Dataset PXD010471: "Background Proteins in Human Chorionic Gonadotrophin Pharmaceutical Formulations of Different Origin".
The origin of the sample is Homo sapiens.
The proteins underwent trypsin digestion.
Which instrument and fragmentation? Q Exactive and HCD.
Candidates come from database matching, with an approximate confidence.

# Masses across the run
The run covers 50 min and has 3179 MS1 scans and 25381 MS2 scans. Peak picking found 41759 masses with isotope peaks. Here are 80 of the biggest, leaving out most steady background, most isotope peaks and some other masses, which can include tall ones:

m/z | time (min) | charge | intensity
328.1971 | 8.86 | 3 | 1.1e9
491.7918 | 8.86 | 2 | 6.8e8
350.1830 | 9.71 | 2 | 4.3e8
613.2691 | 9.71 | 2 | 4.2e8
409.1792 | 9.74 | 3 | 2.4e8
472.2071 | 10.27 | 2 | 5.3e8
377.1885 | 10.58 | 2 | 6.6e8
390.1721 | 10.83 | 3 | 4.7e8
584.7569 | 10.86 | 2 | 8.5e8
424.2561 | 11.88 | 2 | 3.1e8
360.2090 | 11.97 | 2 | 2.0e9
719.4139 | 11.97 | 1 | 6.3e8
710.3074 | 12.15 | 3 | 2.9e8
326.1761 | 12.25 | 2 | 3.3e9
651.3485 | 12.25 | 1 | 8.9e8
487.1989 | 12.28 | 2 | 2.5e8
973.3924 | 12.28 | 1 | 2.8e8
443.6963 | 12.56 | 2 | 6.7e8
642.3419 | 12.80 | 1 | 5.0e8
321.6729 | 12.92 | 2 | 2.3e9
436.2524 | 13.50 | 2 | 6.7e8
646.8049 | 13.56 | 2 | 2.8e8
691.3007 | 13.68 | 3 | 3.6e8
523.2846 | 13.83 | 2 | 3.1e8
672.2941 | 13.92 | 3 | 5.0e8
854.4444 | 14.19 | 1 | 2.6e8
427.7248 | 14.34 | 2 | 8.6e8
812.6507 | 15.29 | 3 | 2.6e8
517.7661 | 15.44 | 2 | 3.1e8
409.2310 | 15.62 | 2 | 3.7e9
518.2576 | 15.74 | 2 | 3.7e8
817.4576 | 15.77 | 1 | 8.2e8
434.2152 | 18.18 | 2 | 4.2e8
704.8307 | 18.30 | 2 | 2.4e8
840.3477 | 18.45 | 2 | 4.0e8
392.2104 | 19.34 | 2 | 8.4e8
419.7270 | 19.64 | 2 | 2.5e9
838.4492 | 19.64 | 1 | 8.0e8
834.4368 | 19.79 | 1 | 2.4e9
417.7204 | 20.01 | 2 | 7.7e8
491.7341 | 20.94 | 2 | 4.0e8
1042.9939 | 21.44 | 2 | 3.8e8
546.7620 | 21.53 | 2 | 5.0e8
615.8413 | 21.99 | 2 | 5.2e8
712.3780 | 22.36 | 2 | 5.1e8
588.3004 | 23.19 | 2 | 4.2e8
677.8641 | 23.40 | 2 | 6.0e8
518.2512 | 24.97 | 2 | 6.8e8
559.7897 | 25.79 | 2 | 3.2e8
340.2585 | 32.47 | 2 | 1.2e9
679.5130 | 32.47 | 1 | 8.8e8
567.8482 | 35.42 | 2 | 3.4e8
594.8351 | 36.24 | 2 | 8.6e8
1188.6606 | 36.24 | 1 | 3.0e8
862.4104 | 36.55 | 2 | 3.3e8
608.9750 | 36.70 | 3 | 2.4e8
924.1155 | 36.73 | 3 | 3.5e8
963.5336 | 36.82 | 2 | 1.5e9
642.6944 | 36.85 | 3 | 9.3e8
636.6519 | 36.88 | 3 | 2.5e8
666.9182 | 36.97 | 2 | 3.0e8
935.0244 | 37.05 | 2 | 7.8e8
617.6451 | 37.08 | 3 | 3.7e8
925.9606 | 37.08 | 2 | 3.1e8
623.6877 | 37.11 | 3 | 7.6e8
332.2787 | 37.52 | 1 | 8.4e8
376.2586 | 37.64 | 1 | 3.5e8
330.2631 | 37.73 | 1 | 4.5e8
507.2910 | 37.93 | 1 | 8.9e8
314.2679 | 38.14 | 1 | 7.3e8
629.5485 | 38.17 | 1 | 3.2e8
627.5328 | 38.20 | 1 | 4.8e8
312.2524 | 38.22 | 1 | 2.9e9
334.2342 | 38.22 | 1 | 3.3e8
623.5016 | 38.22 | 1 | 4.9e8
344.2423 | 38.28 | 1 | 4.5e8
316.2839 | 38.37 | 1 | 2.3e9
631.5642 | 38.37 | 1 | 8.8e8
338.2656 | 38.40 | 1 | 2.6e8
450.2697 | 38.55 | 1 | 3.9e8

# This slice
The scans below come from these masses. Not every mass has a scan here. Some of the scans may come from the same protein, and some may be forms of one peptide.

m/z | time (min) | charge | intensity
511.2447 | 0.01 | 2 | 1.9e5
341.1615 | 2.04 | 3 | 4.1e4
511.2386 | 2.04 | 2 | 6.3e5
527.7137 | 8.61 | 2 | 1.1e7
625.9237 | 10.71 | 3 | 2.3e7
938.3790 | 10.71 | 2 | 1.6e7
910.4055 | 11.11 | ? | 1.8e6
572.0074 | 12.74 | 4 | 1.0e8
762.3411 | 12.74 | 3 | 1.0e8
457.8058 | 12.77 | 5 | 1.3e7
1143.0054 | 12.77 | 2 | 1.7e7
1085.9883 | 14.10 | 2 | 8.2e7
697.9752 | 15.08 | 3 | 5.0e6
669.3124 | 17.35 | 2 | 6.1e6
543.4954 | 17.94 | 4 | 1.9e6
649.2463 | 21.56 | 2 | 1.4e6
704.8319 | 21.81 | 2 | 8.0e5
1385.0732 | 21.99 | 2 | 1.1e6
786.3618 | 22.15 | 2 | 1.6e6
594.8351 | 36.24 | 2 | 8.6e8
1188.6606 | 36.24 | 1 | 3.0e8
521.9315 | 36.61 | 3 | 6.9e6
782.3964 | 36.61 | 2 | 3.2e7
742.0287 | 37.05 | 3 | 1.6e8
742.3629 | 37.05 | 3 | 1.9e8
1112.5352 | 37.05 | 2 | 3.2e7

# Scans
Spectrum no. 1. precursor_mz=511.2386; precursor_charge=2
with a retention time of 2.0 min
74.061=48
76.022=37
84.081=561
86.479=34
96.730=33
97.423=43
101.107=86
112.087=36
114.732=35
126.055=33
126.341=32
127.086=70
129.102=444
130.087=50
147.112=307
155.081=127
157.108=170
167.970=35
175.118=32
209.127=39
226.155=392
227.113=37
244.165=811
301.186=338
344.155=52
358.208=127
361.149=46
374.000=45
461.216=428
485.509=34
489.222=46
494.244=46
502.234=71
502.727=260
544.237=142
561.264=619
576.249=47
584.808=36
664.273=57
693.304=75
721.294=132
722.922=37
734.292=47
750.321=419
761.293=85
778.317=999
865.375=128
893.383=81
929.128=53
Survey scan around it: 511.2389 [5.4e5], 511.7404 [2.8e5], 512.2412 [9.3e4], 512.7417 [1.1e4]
Identified fragments: 74.06 [imm T]; 84.08 [imm K-NH3]; 101.11 [imm K]; 112.09 [imm R-NH3]; 127.09 [internal GP-CO]; 129.10 [y1-H2O+]; 130.09 [y1-NH3+]; 147.11 [y1+]; 155.08 [internal GP]; 226.16 [y2-H2O+]; 227.11 [b2-NH3+]; 244.17 [y2+]; 301.19 [y3+]; 358.21 [y4+]; 361.15 [b7++]; 461.22 [y5+]; 502.23 [prec-H2O++]; 502.73 [prec-NH3++]; 544.24 [b5-NH3+]; 561.26 [b5+]; 576.25 [y6+]; 664.27 [b6+]; 721.29 [b7+]; 750.32 [a8+]; 761.29 [b8-NH3+]; 778.32 [b8+]; 865.38 [y9+]
Proposed sequence: RSTTDCGGPK, 99%
Protein: Choriogonadotropin subunit beta 3 (CGB3, P0DN86) (or a close relative)

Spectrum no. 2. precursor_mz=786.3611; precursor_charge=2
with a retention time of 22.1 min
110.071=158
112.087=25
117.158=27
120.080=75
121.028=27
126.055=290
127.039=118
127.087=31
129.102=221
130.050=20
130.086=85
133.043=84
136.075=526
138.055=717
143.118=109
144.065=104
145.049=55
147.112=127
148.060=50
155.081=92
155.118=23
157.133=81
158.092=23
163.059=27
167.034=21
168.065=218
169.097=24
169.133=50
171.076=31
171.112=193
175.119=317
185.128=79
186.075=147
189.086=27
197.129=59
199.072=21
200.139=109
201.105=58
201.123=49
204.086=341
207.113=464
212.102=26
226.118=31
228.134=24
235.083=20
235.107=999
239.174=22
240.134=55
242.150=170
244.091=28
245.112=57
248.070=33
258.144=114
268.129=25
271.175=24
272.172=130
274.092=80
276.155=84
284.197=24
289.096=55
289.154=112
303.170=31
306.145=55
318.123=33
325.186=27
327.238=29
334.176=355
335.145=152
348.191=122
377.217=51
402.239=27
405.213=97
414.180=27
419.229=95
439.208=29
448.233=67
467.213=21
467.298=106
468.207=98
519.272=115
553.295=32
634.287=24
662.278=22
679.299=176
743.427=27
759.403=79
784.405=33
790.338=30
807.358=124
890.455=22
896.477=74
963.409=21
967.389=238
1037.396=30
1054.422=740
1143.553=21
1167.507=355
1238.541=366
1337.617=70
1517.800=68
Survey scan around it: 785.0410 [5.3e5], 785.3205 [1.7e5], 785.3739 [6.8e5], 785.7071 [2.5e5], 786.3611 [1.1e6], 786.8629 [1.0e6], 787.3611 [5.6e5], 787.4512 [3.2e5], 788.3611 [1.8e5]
Identified fragments: 112.09 [imm R-NH3]; 133.04 [imm C(cam)]; 136.08 [imm Y]; 143.12 [internal AV-CO]; 157.13 [internal AL-CO]; 158.09 [y1-NH3+]; 171.11 [internal AV]; 175.12 [y1+]; 185.13 [internal AL]; 201.12 [internal LS]; 207.11 [a2+]; 235.11 [b2+]; 242.15 [internal AVA]; 248.07 [internal SC[+57.0215]]; 284.20 [internal VAL]; 289.10 [internal C[+57.0215]Q]; 318.12 [y2-NH3+]; 334.18 [b3+]; 335.15 [y2+]; 377.22 [a4+]; 405.21 [b4+]; 448.23 [y3+]; 519.27 [y4+]; 662.28 [y5-NH3+]; 679.30 [y5+]; 790.34 [y6-NH3+]; 807.36 [y6+]; 967.39 [y7+]; 1037.40 [y8-NH3+]; 1054.42 [y8+]; 1167.51 [y9+]; 1238.54 [y10+]; 1337.62 [y11+]
Proposed sequence: YAVALSC[+57.0215]QC[+57.0215]ALC[+57.0215]R, 99%
Protein: Choriogonadotropin subunit beta 3 (CGB3, P0DN86) (or a close relative)

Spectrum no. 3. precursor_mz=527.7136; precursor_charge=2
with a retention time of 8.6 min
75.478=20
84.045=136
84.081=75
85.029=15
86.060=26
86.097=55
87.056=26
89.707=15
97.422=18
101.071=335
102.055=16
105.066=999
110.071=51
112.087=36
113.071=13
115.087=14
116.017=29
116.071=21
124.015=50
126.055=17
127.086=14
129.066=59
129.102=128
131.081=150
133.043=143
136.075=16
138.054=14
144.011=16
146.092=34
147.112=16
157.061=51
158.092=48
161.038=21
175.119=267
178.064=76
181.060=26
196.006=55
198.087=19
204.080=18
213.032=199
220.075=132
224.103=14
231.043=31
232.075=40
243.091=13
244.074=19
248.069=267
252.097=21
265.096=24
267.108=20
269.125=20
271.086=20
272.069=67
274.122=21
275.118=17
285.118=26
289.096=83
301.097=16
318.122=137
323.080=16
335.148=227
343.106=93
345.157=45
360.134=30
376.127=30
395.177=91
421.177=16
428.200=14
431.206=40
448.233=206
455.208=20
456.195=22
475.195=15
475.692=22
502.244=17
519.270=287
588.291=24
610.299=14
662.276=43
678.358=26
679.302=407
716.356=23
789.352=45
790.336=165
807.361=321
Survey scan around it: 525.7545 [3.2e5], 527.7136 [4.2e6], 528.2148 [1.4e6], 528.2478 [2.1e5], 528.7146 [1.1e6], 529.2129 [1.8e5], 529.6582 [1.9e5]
Relative to scan 2, this peptide measures about 517.29 Da lighter. The peaks in common include scan 2's y1+, y2+, y3+, y4+, y5+ and y6+.
Identified fragments: 84.05 [imm Q-NH3]; 86.10 [imm L/I]; 101.07 [imm Q]; 112.09 [imm R-NH3]; 133.04 [imm C(cam)]; 158.09 [y1-NH3+]; 175.12 [y1+]; 204.08 [internal C[+57.0215]A-CO]; 220.08 [a2+]; 232.08 [internal C[+57.0215]A]; 248.07 [b2+]; 274.12 [internal LC[+57.0215]]; 289.10 [internal C[+57.0215]Q]; 318.12 [y2-NH3+]; 335.15 [y2+]; 345.16 [internal C[+57.0215]AL]; 360.13 [internal QC[+57.0215]A]; 376.13 [b3+]; 431.21 [y3-NH3+]; 448.23 [y3+]; 502.24 [y4-NH3+]; 519.27 [y4+]; 662.28 [y5-NH3+]; 679.30 [y5+]; 790.34 [y6-NH3+]; 807.36 [y6+]
Proposed sequence: SC[+57.0215]QC[+57.0215]ALC[+57.0215]R, 99%
Protein: Choriogonadotropin subunit beta 3 (CGB3, P0DN86) (or a close relative)

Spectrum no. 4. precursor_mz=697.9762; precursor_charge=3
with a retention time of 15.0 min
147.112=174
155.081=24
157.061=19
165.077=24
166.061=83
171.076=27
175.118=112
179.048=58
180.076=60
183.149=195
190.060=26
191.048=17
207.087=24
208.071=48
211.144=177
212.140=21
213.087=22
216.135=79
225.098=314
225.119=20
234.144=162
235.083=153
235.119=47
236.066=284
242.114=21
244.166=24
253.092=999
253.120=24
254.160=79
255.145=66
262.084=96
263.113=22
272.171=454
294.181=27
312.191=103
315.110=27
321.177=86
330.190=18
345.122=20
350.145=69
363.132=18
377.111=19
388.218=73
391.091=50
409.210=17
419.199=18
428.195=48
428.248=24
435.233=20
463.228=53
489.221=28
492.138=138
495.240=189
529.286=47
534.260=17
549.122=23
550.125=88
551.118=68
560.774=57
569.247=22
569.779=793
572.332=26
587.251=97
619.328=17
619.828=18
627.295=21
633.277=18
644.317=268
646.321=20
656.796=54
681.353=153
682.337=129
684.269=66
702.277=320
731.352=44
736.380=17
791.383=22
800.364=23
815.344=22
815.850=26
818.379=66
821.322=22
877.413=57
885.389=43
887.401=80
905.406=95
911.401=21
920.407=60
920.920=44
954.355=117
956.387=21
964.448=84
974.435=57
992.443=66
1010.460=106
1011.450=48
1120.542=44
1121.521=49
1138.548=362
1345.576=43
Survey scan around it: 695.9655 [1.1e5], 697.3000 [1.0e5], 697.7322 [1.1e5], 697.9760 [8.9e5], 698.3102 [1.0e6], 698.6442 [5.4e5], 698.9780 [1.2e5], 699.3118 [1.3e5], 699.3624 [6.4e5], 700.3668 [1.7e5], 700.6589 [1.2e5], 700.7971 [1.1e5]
Identified fragments: 147.11 [y1+]; 183.15 [internal PL-CO]; 211.14 [internal PL]; 213.09 [internal DP]; 216.14 [y2-H2O+]; 225.10 [a2+]; 234.14 [y2+]; 235.08 [b2-H2O+]; 235.12 [internal HP]; 253.09 [b2+]; 254.16 [internal PR]; 262.08 [internal TC[+57.0215]]; 294.18 [internal PLT-H2O]; 312.19 [internal PLT]; 321.18 [y3+]; 350.15 [b3+]; 377.11 [internal TC[+57.0215]D]; 391.09 [internal C[+57.0215]DD]; 435.23 [a4+]; 463.23 [b4+]; 492.14 [internal TC[+57.0215]DD]; 495.24 [y5+]; 529.29 [internal PRFQ]; 560.77 [y10-H2O++]; 569.78 [y10++]; 587.25 [internal PLTC[+57.0215]D]; 627.30 [y11++]; 644.32 [internal PRFQD]; 702.28 [internal PLTC[+57.0215]DD]; 815.34 [y14++]; 815.85 [y14++ isotope]; 821.32 [b7-H2O+]; 885.39 [y8+]; 911.40 [y16-H2O++]; 920.41 [y16++]; 954.36 [b8+]; 1120.54 [y10-H2O+]; 1121.52 [y10-NH3+]; 1138.55 [y10+]
Proposed sequence: DHPLTC[+57.0215]DDPRFQDSSSSK, 99%
Protein: Choriogonadotropin subunit beta 3 (CGB3, P0DN86) (or a close relative)

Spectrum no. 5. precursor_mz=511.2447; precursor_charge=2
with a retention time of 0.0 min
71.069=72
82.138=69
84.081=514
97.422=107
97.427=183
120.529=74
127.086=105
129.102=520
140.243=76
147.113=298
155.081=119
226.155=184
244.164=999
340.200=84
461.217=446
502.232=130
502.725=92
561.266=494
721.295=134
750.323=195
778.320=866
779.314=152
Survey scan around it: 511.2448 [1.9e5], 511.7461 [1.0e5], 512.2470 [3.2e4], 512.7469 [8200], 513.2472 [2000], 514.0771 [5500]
Same precursor as scan 1, but 2 min earlier. Shared peaks include that scan's b5+, b7+, b8+, y1+, y2+ and y5+.
Identified fragments: 84.08 [imm K-NH3]; 127.09 [internal GP-CO]; 129.10 [y1-H2O+]; 147.11 [y1+]; 155.08 [internal GP]; 226.16 [y2-H2O+]; 244.16 [y2+]; 340.20 [y4-H2O+]; 461.22 [y5+]; 502.23 [prec-H2O++]; 502.73 [prec-NH3++]; 561.27 [b5+]; 721.30 [b7+]; 750.32 [a8+]; 778.32 [b8+]
Proposed sequence: RSTTDCGGPK, 80%
Protein: Choriogonadotropin subunit beta 3 (CGB3, P0DN86) (or a close relative), if the peptide is right

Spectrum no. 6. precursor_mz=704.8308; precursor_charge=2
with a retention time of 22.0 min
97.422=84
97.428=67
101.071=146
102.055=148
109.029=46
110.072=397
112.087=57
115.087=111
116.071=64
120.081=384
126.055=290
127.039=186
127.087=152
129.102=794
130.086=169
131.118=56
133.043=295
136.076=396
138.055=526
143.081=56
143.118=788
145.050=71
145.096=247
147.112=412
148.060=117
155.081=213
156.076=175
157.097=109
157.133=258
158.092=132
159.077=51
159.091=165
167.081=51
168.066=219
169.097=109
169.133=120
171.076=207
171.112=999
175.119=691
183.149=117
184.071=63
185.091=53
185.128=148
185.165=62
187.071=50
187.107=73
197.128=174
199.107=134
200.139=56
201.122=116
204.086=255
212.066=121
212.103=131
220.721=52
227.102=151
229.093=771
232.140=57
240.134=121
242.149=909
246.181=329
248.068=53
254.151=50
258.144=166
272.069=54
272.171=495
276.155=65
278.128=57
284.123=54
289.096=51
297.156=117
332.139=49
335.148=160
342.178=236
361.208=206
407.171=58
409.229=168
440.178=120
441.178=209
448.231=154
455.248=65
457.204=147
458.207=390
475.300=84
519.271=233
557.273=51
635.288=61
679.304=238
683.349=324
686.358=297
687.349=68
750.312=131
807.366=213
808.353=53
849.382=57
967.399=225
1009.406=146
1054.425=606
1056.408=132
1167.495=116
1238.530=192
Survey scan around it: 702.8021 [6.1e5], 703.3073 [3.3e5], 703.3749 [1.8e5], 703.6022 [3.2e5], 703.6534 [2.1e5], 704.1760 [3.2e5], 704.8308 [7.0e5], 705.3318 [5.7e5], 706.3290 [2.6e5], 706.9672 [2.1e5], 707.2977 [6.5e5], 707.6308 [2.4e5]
Relative to scan 2, this peptide measures about 163.06 Da lighter. Shared peaks include scan 2's y3+, y4+, y5+, y6+, y7+, y8+, y9+ and y10+. Moved by the same mass: that scan's b3+ to 171.11 (b2+ here), b4+ to 242.15 (b3+ here).
Identified fragments: 101.07 [imm Q]; 112.09 [imm R-NH3]; 133.04 [imm C(cam)]; 143.12 [a2+]; 158.09 [y1-NH3+]; 171.11 [b2+]; 175.12 [y1+]; 242.15 [b3+]; 335.15 [y2+]; 448.23 [y3+]; 519.27 [y4+]; 679.30 [y5+]; 807.37 [y6+]; 967.40 [y7+]; 1054.43 [y8+]; 1167.50 [y9+]; 1238.53 [y10+]
Proposed sequence: AVALSC[+57.0215]QC[+57.0215]ALC[+57.0215]R, 99%
Protein: Choriogonadotropin subunit beta 3 (CGB3, P0DN86) (or a close relative)

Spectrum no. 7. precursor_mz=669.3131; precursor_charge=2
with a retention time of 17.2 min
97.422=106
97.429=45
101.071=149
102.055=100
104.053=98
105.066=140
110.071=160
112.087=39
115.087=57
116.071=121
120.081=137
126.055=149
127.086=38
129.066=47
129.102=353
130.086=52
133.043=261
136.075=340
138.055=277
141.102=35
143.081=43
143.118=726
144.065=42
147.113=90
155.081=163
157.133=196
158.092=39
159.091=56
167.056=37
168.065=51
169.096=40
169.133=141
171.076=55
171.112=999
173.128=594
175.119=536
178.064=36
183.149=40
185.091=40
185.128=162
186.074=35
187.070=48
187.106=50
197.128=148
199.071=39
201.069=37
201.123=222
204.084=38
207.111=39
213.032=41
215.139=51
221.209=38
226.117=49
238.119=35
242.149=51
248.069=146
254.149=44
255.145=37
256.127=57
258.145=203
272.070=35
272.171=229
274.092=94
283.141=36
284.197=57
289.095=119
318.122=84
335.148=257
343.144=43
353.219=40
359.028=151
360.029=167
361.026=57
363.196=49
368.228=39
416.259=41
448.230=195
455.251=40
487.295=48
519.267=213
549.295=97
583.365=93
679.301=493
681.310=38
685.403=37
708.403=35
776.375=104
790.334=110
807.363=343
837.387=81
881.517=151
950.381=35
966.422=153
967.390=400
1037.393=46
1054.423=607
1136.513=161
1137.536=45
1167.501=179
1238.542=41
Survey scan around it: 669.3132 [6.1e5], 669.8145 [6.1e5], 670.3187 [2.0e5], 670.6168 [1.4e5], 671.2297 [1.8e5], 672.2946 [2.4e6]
Compared with scan 6, this peptide measures about 71.04 Da lighter. Recurring here: that scan's y3+, y4+, y5+, y6+, y7+, y8+, y9+ and y10+. Moved by the same mass: scan 6's b3+ to 171.11 (b2+ here).
Identified fragments: 101.07 [imm Q]; 112.09 [imm R-NH3]; 133.04 [imm C(cam)]; 143.12 [a2+]; 157.13 [internal AL-CO]; 158.09 [y1-NH3+]; 171.11 [b2+]; 173.13 [internal LS-CO]; 175.12 [y1+]; 185.13 [internal AL]; 201.12 [internal LS]; 248.07 [internal SC[+57.0215]]; 284.20 [b3+]; 289.10 [internal C[+57.0215]Q]; 318.12 [y2-NH3+]; 335.15 [y2+]; 353.22 [b4-H2O+]; 448.23 [y3+]; 519.27 [y4+]; 679.30 [y5+]; 790.33 [y6-NH3+]; 807.36 [y6+]; 967.39 [y7+]; 1037.39 [y8-NH3+]; 1054.42 [y8+]; 1167.50 [y9+]; 1238.54 [y10+]
Proposed sequence: VALSC[+57.0215]QC[+57.0215]ALC[+57.0215]R, 99%
Protein: Choriogonadotropin subunit beta 3 (CGB3, P0DN86) (or a close relative)

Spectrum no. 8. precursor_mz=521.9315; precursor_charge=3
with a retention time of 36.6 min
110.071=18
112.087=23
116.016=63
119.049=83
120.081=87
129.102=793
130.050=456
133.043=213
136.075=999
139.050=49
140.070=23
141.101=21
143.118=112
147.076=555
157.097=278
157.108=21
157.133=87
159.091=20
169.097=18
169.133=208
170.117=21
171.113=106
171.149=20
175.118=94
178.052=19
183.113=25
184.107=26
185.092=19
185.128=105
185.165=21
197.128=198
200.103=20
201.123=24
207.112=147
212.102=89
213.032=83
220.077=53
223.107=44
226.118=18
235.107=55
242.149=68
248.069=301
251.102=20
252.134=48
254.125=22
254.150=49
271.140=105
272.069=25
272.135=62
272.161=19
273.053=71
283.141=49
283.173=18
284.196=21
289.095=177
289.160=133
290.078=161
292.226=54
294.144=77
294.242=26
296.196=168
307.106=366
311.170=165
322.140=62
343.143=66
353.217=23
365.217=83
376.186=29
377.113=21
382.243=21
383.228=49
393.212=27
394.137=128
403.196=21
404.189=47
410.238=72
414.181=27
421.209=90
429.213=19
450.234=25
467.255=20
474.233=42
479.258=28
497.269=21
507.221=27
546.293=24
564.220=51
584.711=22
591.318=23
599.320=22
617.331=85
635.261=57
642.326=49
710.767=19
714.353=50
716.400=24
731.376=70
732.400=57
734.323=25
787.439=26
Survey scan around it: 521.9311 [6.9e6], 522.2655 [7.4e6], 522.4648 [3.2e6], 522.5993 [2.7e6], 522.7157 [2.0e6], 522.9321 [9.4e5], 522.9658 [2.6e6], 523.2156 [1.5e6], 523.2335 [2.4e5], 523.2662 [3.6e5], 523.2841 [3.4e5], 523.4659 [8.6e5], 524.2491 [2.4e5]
Identified fragments: 129.10 [a2+]; 130.05 [y1-NH3+]; 133.04 [imm C(cam)]; 136.08 [imm Y]; 143.12 [internal AV-CO]; 147.08 [y1+]; 157.10 [b2+]; 157.13 [internal AL-CO]; 169.13 [internal PV-CO]; 171.11 [internal AV]; 183.11 [internal LS-H2O]; 184.11 [internal NP-CO]; 185.13 [internal AL]; 197.13 [internal PV]; 201.12 [internal LS]; 207.11 [internal YA-CO]; 212.10 [internal NP]; 220.08 [internal SC[+57.0215]-CO]; 223.11 [internal SY-CO]; 235.11 [internal YA]; 242.15 [internal AVA]; 248.07 [internal SC[+57.0215]]; 251.10 [internal SY]; 254.15 [internal ALS-H2O]; 271.14 [b3+]; 272.16 [internal ALS]; 284.20 [internal VAL]; 289.10 [y2-H2O+]; 290.08 [y2-NH3+]; 296.20 [internal PVV]; 307.11 [y2+]; 311.17 [internal VNP]; 322.14 [internal SYA]; 377.11 [y3-NH3+]; 383.23 [internal PVVS]; 394.14 [y3+]; 410.24 [internal VNPV]; 421.21 [internal VSYA]; 450.23 [b5-NH3+]; 467.26 [b5+]; 507.22 [y4+]; 546.29 [internal PVVSY]; 617.33 [internal PVVSYA]
Proposed sequence: GVNPVVSYAVALSC[+57.0215]Q, 99%
Protein: Choriogonadotropin subunit beta 3 (CGB3, P0DN86) (or a close relative)

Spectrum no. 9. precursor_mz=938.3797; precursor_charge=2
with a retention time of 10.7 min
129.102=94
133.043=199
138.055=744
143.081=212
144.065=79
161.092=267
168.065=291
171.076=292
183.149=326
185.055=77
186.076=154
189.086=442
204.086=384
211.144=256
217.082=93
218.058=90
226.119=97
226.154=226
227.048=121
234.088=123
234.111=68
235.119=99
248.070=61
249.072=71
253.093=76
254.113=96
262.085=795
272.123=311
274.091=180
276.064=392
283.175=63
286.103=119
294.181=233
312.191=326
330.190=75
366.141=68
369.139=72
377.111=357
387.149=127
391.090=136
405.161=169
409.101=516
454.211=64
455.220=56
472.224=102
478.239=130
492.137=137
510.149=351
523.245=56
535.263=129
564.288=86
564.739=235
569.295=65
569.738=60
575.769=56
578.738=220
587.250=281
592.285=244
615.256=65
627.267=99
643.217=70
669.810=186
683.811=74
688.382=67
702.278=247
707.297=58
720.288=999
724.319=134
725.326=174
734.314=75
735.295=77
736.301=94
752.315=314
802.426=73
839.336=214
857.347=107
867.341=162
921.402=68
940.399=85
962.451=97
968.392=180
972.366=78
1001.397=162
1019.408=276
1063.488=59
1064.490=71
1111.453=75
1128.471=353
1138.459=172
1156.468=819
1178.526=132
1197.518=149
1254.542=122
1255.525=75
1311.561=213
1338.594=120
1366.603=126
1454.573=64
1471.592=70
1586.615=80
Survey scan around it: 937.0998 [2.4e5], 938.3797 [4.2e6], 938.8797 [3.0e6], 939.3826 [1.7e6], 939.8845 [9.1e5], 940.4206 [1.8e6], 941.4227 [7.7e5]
Identified fragments: 133.04 [imm C(cam)]; 161.09 [a2+]; 171.08 [b2-H2O+]; 183.15 [internal PL-CO]; 189.09 [b2+]; 211.14 [internal PL]; 217.08 [internal TD]; 218.06 [internal C[+57.0215]G]; 226.15 [internal PK]; 234.09 [internal TC[+57.0215]-CO]; 235.12 [internal HP]; 248.07 [internal DC[+57.0215]-CO]; 249.07 [y2+]; 253.09 [internal DH]; 262.09 [internal TC[+57.0215]]; 272.12 [b3-H2O+]; 276.06 [internal DC[+57.0215]]; 283.18 [internal GPK]; 294.18 [internal PLT-H2O]; 312.19 [internal PLT]; 377.11 [internal TDC[+57.0215]]; 387.15 [b4-H2O+]; 391.09 [y3-H2O+]; 405.16 [b4+]; 409.10 [y3+]; 472.22 [internal PLTC[+57.0215]]; 478.24 [internal PKDH]; 492.14 [y4-H2O+]; 510.15 [y4+]; 578.74 [b11++]; 587.25 [internal PLTC[+57.0215]D]; 627.27 [b12++]; 683.81 [b13++]; 688.38 [internal PKDHPL]; 702.28 [y6-H2O+]; 720.29 [y6+]; 725.33 [b14-H2O++]; 736.30 [y13++]; 839.34 [y7-H2O+]; 857.35 [y7+]; 972.37 [y8+]; 1001.40 [b10-H2O+]; 1019.41 [b10+]; 1128.47 [a11+]; 1138.46 [b11-H2O+]; 1156.47 [b11+]; 1197.52 [y10+]; 1254.54 [y11+]; 1311.56 [y12+]; 1366.60 [b13+]; 1454.57 [y13-NH3+]; 1471.59 [y13+]; 1586.62 [y14+]
Proposed sequence: STTDC[+57.0215]GGPKDHPLTC[+57.0215]DD, 99%
Protein: Choriogonadotropin subunit beta 3 (CGB3, P0DN86) (or a close relative)

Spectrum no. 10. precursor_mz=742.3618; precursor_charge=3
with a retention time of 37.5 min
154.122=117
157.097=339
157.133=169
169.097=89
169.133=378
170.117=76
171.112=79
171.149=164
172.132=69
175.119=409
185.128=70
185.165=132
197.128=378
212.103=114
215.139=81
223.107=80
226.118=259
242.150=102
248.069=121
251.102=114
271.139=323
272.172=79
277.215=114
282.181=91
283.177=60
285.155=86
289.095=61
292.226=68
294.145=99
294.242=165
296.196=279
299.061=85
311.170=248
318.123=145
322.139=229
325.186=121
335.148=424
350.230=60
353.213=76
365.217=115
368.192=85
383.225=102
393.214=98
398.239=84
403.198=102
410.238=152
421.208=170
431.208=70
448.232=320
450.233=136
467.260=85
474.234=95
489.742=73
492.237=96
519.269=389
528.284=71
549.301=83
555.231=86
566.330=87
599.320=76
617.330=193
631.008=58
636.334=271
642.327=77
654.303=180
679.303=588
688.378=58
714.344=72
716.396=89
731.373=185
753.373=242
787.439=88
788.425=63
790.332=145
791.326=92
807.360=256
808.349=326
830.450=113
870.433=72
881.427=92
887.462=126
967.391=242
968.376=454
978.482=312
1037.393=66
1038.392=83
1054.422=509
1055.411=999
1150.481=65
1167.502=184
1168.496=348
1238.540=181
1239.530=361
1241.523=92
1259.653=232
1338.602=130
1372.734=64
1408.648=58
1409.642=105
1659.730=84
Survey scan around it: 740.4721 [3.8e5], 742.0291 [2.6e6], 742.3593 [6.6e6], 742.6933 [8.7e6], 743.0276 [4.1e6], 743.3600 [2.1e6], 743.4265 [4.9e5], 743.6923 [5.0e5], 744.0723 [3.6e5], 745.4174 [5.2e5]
Identified fragments: 157.10 [b2+]; 175.12 [y1+]; 242.15 [internal AVA]; 271.14 [b3+]; 296.20 [internal PVV]; 311.17 [internal VNP]; 318.12 [y2-NH3+]; 322.14 [internal SYA]; 335.15 [y2+]; 368.19 [b4+]; 410.24 [internal VNPV]; 421.21 [internal VSYA]; 431.21 [y3-NH3+]; 448.23 [y3+]; 450.23 [b5-NH3+]; 467.26 [b5+]; 519.27 [y4+]; 549.30 [b6-NH3+]; 566.33 [b6+]; 617.33 [internal PVVSYA]; 636.33 [b7-NH3+]; 679.30 [y5+]; 790.33 [y6-NH3+]; 807.36 [y6+]; 870.43 [b9-NH3+]; 887.46 [b9+]; 967.39 [y7+]; 1037.39 [y8-NH3+]; 1038.39 [y8-NH3+ isotope]; 1054.42 [y8+]; 1150.48 [y9-NH3+]; 1167.50 [y9+]; 1168.50 [y9+ isotope]; 1238.54 [y10+]; 1408.65 [y12+]; 1409.64 [y12+ isotope]
Proposed sequence: GVNPVVSYAVALSC[+57.0215]QC[+57.0215]ALC[+57.0215]R as its M+1 isotope, 55%; or GVNPVVSYAVALSC[+57.0215]Q[+0.9840]C[+57.0215]ALC[+57.0215]R, 35%
Protein: Choriogonadotropin subunit beta 3 (CGB3, P0DN86) (or a close relative)

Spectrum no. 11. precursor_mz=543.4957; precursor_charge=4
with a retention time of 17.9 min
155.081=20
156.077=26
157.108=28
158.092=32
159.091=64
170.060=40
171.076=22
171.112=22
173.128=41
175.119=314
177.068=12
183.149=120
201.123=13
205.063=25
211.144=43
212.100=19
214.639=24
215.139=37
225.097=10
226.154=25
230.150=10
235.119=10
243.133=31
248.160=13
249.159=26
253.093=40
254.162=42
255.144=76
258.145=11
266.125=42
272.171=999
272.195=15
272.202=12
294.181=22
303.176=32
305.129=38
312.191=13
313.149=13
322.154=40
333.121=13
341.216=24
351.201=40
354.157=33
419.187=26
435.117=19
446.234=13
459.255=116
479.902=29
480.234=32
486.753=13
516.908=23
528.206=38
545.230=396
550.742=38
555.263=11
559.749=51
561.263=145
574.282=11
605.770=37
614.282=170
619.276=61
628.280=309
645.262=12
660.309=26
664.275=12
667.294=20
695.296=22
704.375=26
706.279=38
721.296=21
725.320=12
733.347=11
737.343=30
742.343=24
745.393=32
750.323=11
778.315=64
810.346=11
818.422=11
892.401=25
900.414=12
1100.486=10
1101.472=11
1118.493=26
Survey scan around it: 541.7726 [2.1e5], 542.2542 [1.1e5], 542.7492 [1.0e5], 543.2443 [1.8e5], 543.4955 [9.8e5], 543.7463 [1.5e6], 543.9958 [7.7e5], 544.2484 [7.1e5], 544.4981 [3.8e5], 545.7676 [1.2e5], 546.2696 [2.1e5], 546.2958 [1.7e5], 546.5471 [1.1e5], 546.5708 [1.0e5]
Compared with scan 1, this peptide measures about 1149.49 Da heavier. The peaks in common include scan 1's b5+, b6+, b7+ and b8+.
Identified fragments: 155.08 [internal GP]; 157.11 [y1-H2O+]; 158.09 [y1-NH3+]; 175.12 [y1+]; 177.07 [internal TC-CO]; 183.15 [internal PL-CO]; 205.06 [internal TC]; 211.14 [internal PL]; 215.14 [internal LT]; 225.10 [internal DH-CO]; 226.15 [internal PK]; 235.12 [internal HP]; 253.09 [internal DH]; 254.16 [y2-H2O+]; 255.14 [y2-NH3+]; 272.17 [y2+]; 294.18 [internal PLT-H2O]; 312.19 [internal PLT]; 419.19 [b12+++]; 435.12 [internal TCDD]; 446.23 [b4+]; 550.74 [b11-H2O++]; 559.75 [b11++]; 561.26 [b5+]; 619.28 [b12-H2O++]; 628.28 [b12++]; 664.28 [b6+]; 706.28 [y6+]; 721.30 [b7+]; 733.35 [b14++]; 750.32 [a8+]; 778.32 [b8+]; 1100.49 [b11-H2O+]; 1101.47 [b11-NH3+]; 1118.49 [b11+]
Proposed sequence: RSTTDCGGPKDHPLTCDDPR, 99%
Protein: Choriogonadotropin subunit beta 3 (CGB3, P0DN86) (or a close relative)

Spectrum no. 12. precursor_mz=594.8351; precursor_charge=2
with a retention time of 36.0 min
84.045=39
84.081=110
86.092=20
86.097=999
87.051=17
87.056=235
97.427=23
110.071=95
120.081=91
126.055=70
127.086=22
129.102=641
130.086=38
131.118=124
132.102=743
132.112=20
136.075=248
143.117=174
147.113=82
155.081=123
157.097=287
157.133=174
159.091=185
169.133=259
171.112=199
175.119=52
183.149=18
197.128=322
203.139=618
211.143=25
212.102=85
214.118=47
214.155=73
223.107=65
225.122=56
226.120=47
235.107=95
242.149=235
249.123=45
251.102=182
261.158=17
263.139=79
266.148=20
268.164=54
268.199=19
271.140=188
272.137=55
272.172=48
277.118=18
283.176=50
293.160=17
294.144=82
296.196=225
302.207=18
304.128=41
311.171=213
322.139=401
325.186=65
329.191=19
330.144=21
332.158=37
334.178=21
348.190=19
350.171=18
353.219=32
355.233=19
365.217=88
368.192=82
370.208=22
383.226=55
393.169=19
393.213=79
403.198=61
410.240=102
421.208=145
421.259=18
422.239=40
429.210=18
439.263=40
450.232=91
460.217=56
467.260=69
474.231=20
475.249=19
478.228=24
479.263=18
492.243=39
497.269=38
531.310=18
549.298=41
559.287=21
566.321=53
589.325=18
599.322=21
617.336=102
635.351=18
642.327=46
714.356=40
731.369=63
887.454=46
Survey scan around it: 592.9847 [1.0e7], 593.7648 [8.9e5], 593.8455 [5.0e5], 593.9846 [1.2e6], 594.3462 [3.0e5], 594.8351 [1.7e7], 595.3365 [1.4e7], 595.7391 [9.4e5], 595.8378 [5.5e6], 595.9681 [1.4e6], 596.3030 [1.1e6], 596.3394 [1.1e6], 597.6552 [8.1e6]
Against scan 8, this peptide measures about 375.12 Da lighter. Recurring here: scan 8's b2+, b3+ and b5+. Moved by the same mass: scan 8's y4+ to 132.10 (y1+ here).
Identified fragments: 86.10 [imm L/I]; 87.06 [imm N]; 129.10 [a2+]; 132.10 [y1+]; 136.08 [imm Y]; 157.10 [b2+]; 203.14 [y2+]; 242.15 [internal AVA]; 271.14 [b3+]; 296.20 [internal PVV]; 302.21 [y3+]; 304.13 [internal SYA-H2O]; 311.17 [internal VNP]; 322.14 [internal SYA]; 332.16 [internal VSY-H2O]; 334.18 [internal YAV]; 350.17 [internal VSY]; 355.23 [y4-H2O+]; 368.19 [b4+]; 383.23 [internal PVVS]; 410.24 [internal VNPV]; 421.21 [internal VSYA]; 439.26 [a5+]; 450.23 [b5-NH3+]; 467.26 [b5+]; 549.30 [b6-NH3+]; 635.35 [b7-H2O+]; 887.45 [b9+]
Proposed sequence: GVNPVVSYAVAL, 99%
Protein: Choriogonadotropin subunit beta 3 (CGB3, P0DN86) (or a close relative)

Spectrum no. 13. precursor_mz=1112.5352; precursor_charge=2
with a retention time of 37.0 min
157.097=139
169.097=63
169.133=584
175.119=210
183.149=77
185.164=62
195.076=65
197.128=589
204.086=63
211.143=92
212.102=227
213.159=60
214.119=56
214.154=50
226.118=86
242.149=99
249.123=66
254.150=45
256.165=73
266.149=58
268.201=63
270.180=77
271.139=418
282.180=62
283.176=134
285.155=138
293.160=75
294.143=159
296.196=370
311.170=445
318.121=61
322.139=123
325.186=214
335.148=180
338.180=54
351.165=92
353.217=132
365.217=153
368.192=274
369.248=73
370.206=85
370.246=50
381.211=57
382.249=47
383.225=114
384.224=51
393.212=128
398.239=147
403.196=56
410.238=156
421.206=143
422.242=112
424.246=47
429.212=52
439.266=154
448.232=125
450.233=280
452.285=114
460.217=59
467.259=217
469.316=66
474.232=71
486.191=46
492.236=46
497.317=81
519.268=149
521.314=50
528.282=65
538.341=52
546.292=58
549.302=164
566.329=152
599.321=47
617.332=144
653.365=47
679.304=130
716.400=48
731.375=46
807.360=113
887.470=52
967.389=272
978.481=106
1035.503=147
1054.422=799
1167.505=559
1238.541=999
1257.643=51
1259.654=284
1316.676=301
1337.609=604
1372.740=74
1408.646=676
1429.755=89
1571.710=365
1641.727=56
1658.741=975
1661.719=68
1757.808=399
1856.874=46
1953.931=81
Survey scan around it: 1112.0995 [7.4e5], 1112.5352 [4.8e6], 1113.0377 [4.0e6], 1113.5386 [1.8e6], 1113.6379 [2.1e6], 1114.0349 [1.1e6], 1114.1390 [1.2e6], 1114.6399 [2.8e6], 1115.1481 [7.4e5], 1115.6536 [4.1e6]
Compared with scan 2, this peptide measures about 652.35 Da heavier. Shared peaks include that scan's y4+, y5+, y6+, y7+, y8+, y9+, y10+ and y11+.
Identified fragments: 157.10 [b2+]; 169.13 [internal PV-CO]; 175.12 [y1+]; 197.13 [internal PV]; 212.10 [internal NP]; 214.12 [internal VN]; 242.15 [internal AVA]; 271.14 [b3+]; 296.20 [internal PVV]; 311.17 [internal VNP]; 318.12 [y2-NH3+]; 322.14 [internal SYA]; 335.15 [y2+]; 351.17 [b4-NH3+]; 368.19 [b4+]; 383.23 [internal PVVS]; 410.24 [internal VNPV]; 421.21 [internal VSYA]; 439.27 [a5+]; 448.23 [y3+]; 450.23 [b5-NH3+]; 467.26 [b5+]; 519.27 [y4+]; 546.29 [internal PVVSY]; 549.30 [b6-NH3+]; 566.33 [b6+]; 617.33 [internal PVVSYA]; 653.37 [b7+]; 679.30 [y5+]; 807.36 [y6+]; 967.39 [y7+]; 1054.42 [y8+]; 1167.51 [y9+]; 1238.54 [y10+]; 1337.61 [y11+]; 1408.65 [y12+]; 1571.71 [y13+]; 1641.73 [y14-NH3+]; 1658.74 [y14+]; 1757.81 [y15+]; 1856.87 [y16+]; 1953.93 [y17+]
Proposed sequence: GVNPVVSYAVALSC[+57.0215]QC[+57.0215]ALC[+57.0215]R, 99%
Protein: Choriogonadotropin subunit beta 3 (CGB3, P0DN86) (or a close relative)

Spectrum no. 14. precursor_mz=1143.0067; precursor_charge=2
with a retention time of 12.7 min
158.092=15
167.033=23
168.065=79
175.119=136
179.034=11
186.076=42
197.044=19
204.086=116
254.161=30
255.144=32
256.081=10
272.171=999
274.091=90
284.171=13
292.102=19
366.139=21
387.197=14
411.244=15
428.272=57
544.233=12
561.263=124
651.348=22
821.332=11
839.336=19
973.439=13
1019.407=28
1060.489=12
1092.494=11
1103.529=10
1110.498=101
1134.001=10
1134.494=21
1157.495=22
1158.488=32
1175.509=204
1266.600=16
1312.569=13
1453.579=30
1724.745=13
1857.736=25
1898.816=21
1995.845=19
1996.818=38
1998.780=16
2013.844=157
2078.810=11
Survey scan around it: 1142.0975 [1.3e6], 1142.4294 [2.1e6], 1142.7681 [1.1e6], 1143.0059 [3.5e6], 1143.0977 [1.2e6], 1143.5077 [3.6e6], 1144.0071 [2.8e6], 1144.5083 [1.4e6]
Compared with scan 11, this peptide measures about 114.05 Da heavier. The peaks in common include that scan's b5+, y1+ and y2+.
Identified fragments: 158.09 [y1-NH3+]; 175.12 [y1+]; 254.16 [y2-H2O+]; 255.14 [y2-NH3+]; 272.17 [y2+]; 387.20 [y3+]; 544.23 [b5-NH3+]; 561.26 [b5+]; 973.44 [y8+]; 1060.49 [b10+]; 1092.49 [y9-H2O+]; 1110.50 [y9+]; 1134.00 [prec-H2O++]; 1134.49 [prec-NH3++]; 1157.50 [b11-H2O+]; 1158.49 [b11-NH3+]; 1175.51 [b11+]; 1312.57 [b12+]; 1724.75 [y15+]; 1898.82 [b17+]; 1996.82 [b18-NH3+]; 2013.84 [b18+]
Proposed sequence: RSTTDC[+57.0215]GGPKDHPLTC[+57.0215]DDPR, 90%
Protein: Choriogonadotropin subunit beta 3 (CGB3, P0DN86) (or a close relative)

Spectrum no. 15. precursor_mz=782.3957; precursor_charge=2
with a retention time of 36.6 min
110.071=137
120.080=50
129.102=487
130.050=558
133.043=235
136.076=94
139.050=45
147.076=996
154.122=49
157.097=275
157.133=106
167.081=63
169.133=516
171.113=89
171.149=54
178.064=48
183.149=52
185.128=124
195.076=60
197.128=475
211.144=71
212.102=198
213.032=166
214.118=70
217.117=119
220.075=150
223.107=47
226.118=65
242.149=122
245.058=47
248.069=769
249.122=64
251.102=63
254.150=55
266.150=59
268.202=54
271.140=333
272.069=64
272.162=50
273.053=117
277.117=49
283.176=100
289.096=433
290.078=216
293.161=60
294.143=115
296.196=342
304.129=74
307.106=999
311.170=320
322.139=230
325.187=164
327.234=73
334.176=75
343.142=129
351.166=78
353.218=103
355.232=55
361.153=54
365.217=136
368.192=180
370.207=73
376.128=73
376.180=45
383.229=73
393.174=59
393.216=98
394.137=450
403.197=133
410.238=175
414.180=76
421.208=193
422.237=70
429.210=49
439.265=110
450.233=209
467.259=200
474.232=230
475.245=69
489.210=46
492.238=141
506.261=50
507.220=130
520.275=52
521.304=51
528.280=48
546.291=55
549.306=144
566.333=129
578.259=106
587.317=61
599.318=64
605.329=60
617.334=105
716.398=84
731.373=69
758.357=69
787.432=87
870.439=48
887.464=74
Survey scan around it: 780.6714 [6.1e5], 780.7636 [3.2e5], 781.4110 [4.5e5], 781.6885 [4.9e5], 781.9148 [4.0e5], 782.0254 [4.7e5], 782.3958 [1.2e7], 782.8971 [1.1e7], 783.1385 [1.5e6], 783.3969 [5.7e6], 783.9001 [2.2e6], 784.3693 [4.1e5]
The same neutral mass as scan 8, at another charge and at about the same time. Shared peaks include that scan's b2+, b3+, b5+, y1+, y2+, y3+ and y4+.
Identified fragments: 129.10 [a2+]; 130.05 [y1-NH3+]; 133.04 [imm C(cam)]; 136.08 [imm Y]; 147.08 [y1+]; 157.10 [b2+]; 242.15 [internal AVA]; 254.15 [internal ALS-H2O]; 271.14 [b3+]; 272.16 [internal ALS]; 289.10 [y2-H2O+]; 290.08 [y2-NH3+]; 296.20 [internal PVV]; 304.13 [internal SYA-H2O]; 307.11 [y2+]; 311.17 [internal VNP]; 322.14 [internal SYA]; 334.18 [internal YAV]; 343.14 [internal LSC[+57.0215]-H2O]; 351.17 [b4-NH3+]; 355.23 [internal AVAL]; 361.15 [internal LSC[+57.0215]]; 368.19 [b4+]; 376.13 [y3-H2O+]; 383.23 [internal PVVS]; 394.14 [y3+]; 410.24 [internal VNPV]; 421.21 [internal VSYA]; 439.27 [a5+]; 450.23 [b5-NH3+]; 467.26 [b5+]; 489.21 [y4-H2O+]; 507.22 [y4+]; 546.29 [internal PVVSY]; 549.31 [b6-NH3+]; 566.33 [b6+]; 578.26 [y5+]; 870.44 [b9-NH3+]; 887.46 [b9+]
Proposed sequence: GVNPVVSYAVALSC[+57.0215]Q, 99%
Protein: Choriogonadotropin subunit beta 3 (CGB3, P0DN86) (or a close relative)

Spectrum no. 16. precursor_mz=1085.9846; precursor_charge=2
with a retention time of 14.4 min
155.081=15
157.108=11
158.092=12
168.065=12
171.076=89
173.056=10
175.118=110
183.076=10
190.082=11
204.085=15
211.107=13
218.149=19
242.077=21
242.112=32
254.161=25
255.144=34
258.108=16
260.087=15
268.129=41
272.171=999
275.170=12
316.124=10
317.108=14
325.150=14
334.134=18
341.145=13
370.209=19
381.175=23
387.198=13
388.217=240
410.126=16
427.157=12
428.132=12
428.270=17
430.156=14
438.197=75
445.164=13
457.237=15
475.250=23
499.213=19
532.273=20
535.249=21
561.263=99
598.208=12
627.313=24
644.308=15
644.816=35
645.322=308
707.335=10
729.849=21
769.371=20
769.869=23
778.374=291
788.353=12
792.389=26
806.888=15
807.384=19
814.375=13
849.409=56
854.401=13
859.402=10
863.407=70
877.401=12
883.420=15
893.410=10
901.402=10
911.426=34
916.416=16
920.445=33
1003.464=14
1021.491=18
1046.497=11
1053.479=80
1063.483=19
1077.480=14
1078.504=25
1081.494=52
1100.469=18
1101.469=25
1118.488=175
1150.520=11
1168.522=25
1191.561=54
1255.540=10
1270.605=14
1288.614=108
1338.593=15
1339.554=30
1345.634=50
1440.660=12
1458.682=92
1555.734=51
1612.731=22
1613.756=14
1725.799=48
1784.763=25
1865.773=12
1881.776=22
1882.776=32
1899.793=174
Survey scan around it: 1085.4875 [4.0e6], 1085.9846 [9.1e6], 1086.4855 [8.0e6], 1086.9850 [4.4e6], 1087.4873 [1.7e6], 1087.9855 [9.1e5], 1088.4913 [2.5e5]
Same neutral mass as scan 11, at another charge, but 3 min earlier. Shared peaks include that scan's b5+, b11+, y1+ and y2+.
Identified fragments: 155.08 [internal GP]; 157.11 [y1-H2O+]; 158.09 [y1-NH3+]; 175.12 [y1+]; 254.16 [y2-H2O+]; 255.14 [y2-NH3+]; 272.17 [y2+]; 387.20 [y3+]; 561.26 [b5+]; 916.42 [y8+]; 1003.46 [b10+]; 1053.48 [y9+]; 1077.48 [prec-NH3++]; 1100.47 [b11-H2O+]; 1101.47 [b11-NH3+]; 1118.49 [b11+]; 1255.54 [b12+]; 1784.76 [b17+]; 1881.78 [b18-H2O+]; 1882.78 [b18-NH3+]; 1899.79 [b18+]
Proposed sequence: RSTTDCGGPKDHPLTCDDPR, 90%
Protein: Choriogonadotropin subunit beta 3 (CGB3, P0DN86) (or a close relative)

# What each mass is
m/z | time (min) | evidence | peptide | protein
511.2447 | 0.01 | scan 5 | RSTTDCGGPK (uncertain) | CGB3 (or a close relative), if the peptide is right
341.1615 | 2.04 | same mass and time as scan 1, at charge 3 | RSTTDCGGPK | CGB3 (or a close relative)
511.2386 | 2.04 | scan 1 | RSTTDCGGPK | CGB3 (or a close relative)
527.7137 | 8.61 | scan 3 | SC[+57.0215]QC[+57.0215]ALC[+57.0215]R | CGB3 (or a close relative)
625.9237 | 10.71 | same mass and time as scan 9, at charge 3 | STTDC[+57.0215]GGPKDHPLTC[+57.0215]DD | CGB3 (or a close relative)
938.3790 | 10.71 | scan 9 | STTDC[+57.0215]GGPKDHPLTC[+57.0215]DD | CGB3 (or a close relative)
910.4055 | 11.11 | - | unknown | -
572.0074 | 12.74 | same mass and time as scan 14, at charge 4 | RSTTDC[+57.0215]GGPKDHPLTC[+57.0215]DDPR | CGB3 (or a close relative)
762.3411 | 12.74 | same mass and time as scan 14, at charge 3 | RSTTDC[+57.0215]GGPKDHPLTC[+57.0215]DDPR | CGB3 (or a close relative)
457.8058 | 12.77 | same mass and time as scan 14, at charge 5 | RSTTDC[+57.0215]GGPKDHPLTC[+57.0215]DDPR | CGB3 (or a close relative)
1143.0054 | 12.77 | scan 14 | RSTTDC[+57.0215]GGPKDHPLTC[+57.0215]DDPR | CGB3 (or a close relative)
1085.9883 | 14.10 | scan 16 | RSTTDCGGPKDHPLTCDDPR | CGB3 (or a close relative)
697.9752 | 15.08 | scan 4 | DHPLTC[+57.0215]DDPRFQDSSSSK | CGB3 (or a close relative)
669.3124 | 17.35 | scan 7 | VALSC[+57.0215]QC[+57.0215]ALC[+57.0215]R | CGB3 (or a close relative)
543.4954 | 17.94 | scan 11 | RSTTDCGGPKDHPLTCDDPR | CGB3 (or a close relative)
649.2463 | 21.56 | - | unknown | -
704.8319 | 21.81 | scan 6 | AVALSC[+57.0215]QC[+57.0215]ALC[+57.0215]R | CGB3 (or a close relative)
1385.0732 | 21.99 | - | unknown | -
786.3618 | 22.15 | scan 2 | YAVALSC[+57.0215]QC[+57.0215]ALC[+57.0215]R | CGB3 (or a close relative)
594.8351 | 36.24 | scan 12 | GVNPVVSYAVAL | CGB3 (or a close relative)
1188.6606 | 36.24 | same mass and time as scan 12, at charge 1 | GVNPVVSYAVAL | CGB3 (or a close relative)
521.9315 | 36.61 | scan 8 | GVNPVVSYAVALSC[+57.0215]Q | CGB3 (or a close relative)
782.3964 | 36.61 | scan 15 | GVNPVVSYAVALSC[+57.0215]Q | CGB3 (or a close relative)
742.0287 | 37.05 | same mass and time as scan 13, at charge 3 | GVNPVVSYAVALSC[+57.0215]QC[+57.0215]ALC[+57.0215]R | CGB3 (or a close relative)
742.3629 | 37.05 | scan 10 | GVNPVVSYAVALSC[+57.0215]QC[+57.0215]ALC[+57.0215]R as its M+1 isotope (uncertain) | CGB3 (or a close relative)
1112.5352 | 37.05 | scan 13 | GVNPVVSYAVALSC[+57.0215]QC[+57.0215]ALC[+57.0215]R | CGB3 (or a close relative)

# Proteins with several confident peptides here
- Scans 1, 2, 3, 4, 6, 7, 8, 9, 10, 11, 12, 13, 14, 15 and 16: 11 peptides of Choriogonadotropin subunit beta 3 (CGB3, P0DN86). These scans cover residues 95-142 of its 165 residues. Each could also come from a close relative. Scan 5 may belong here too.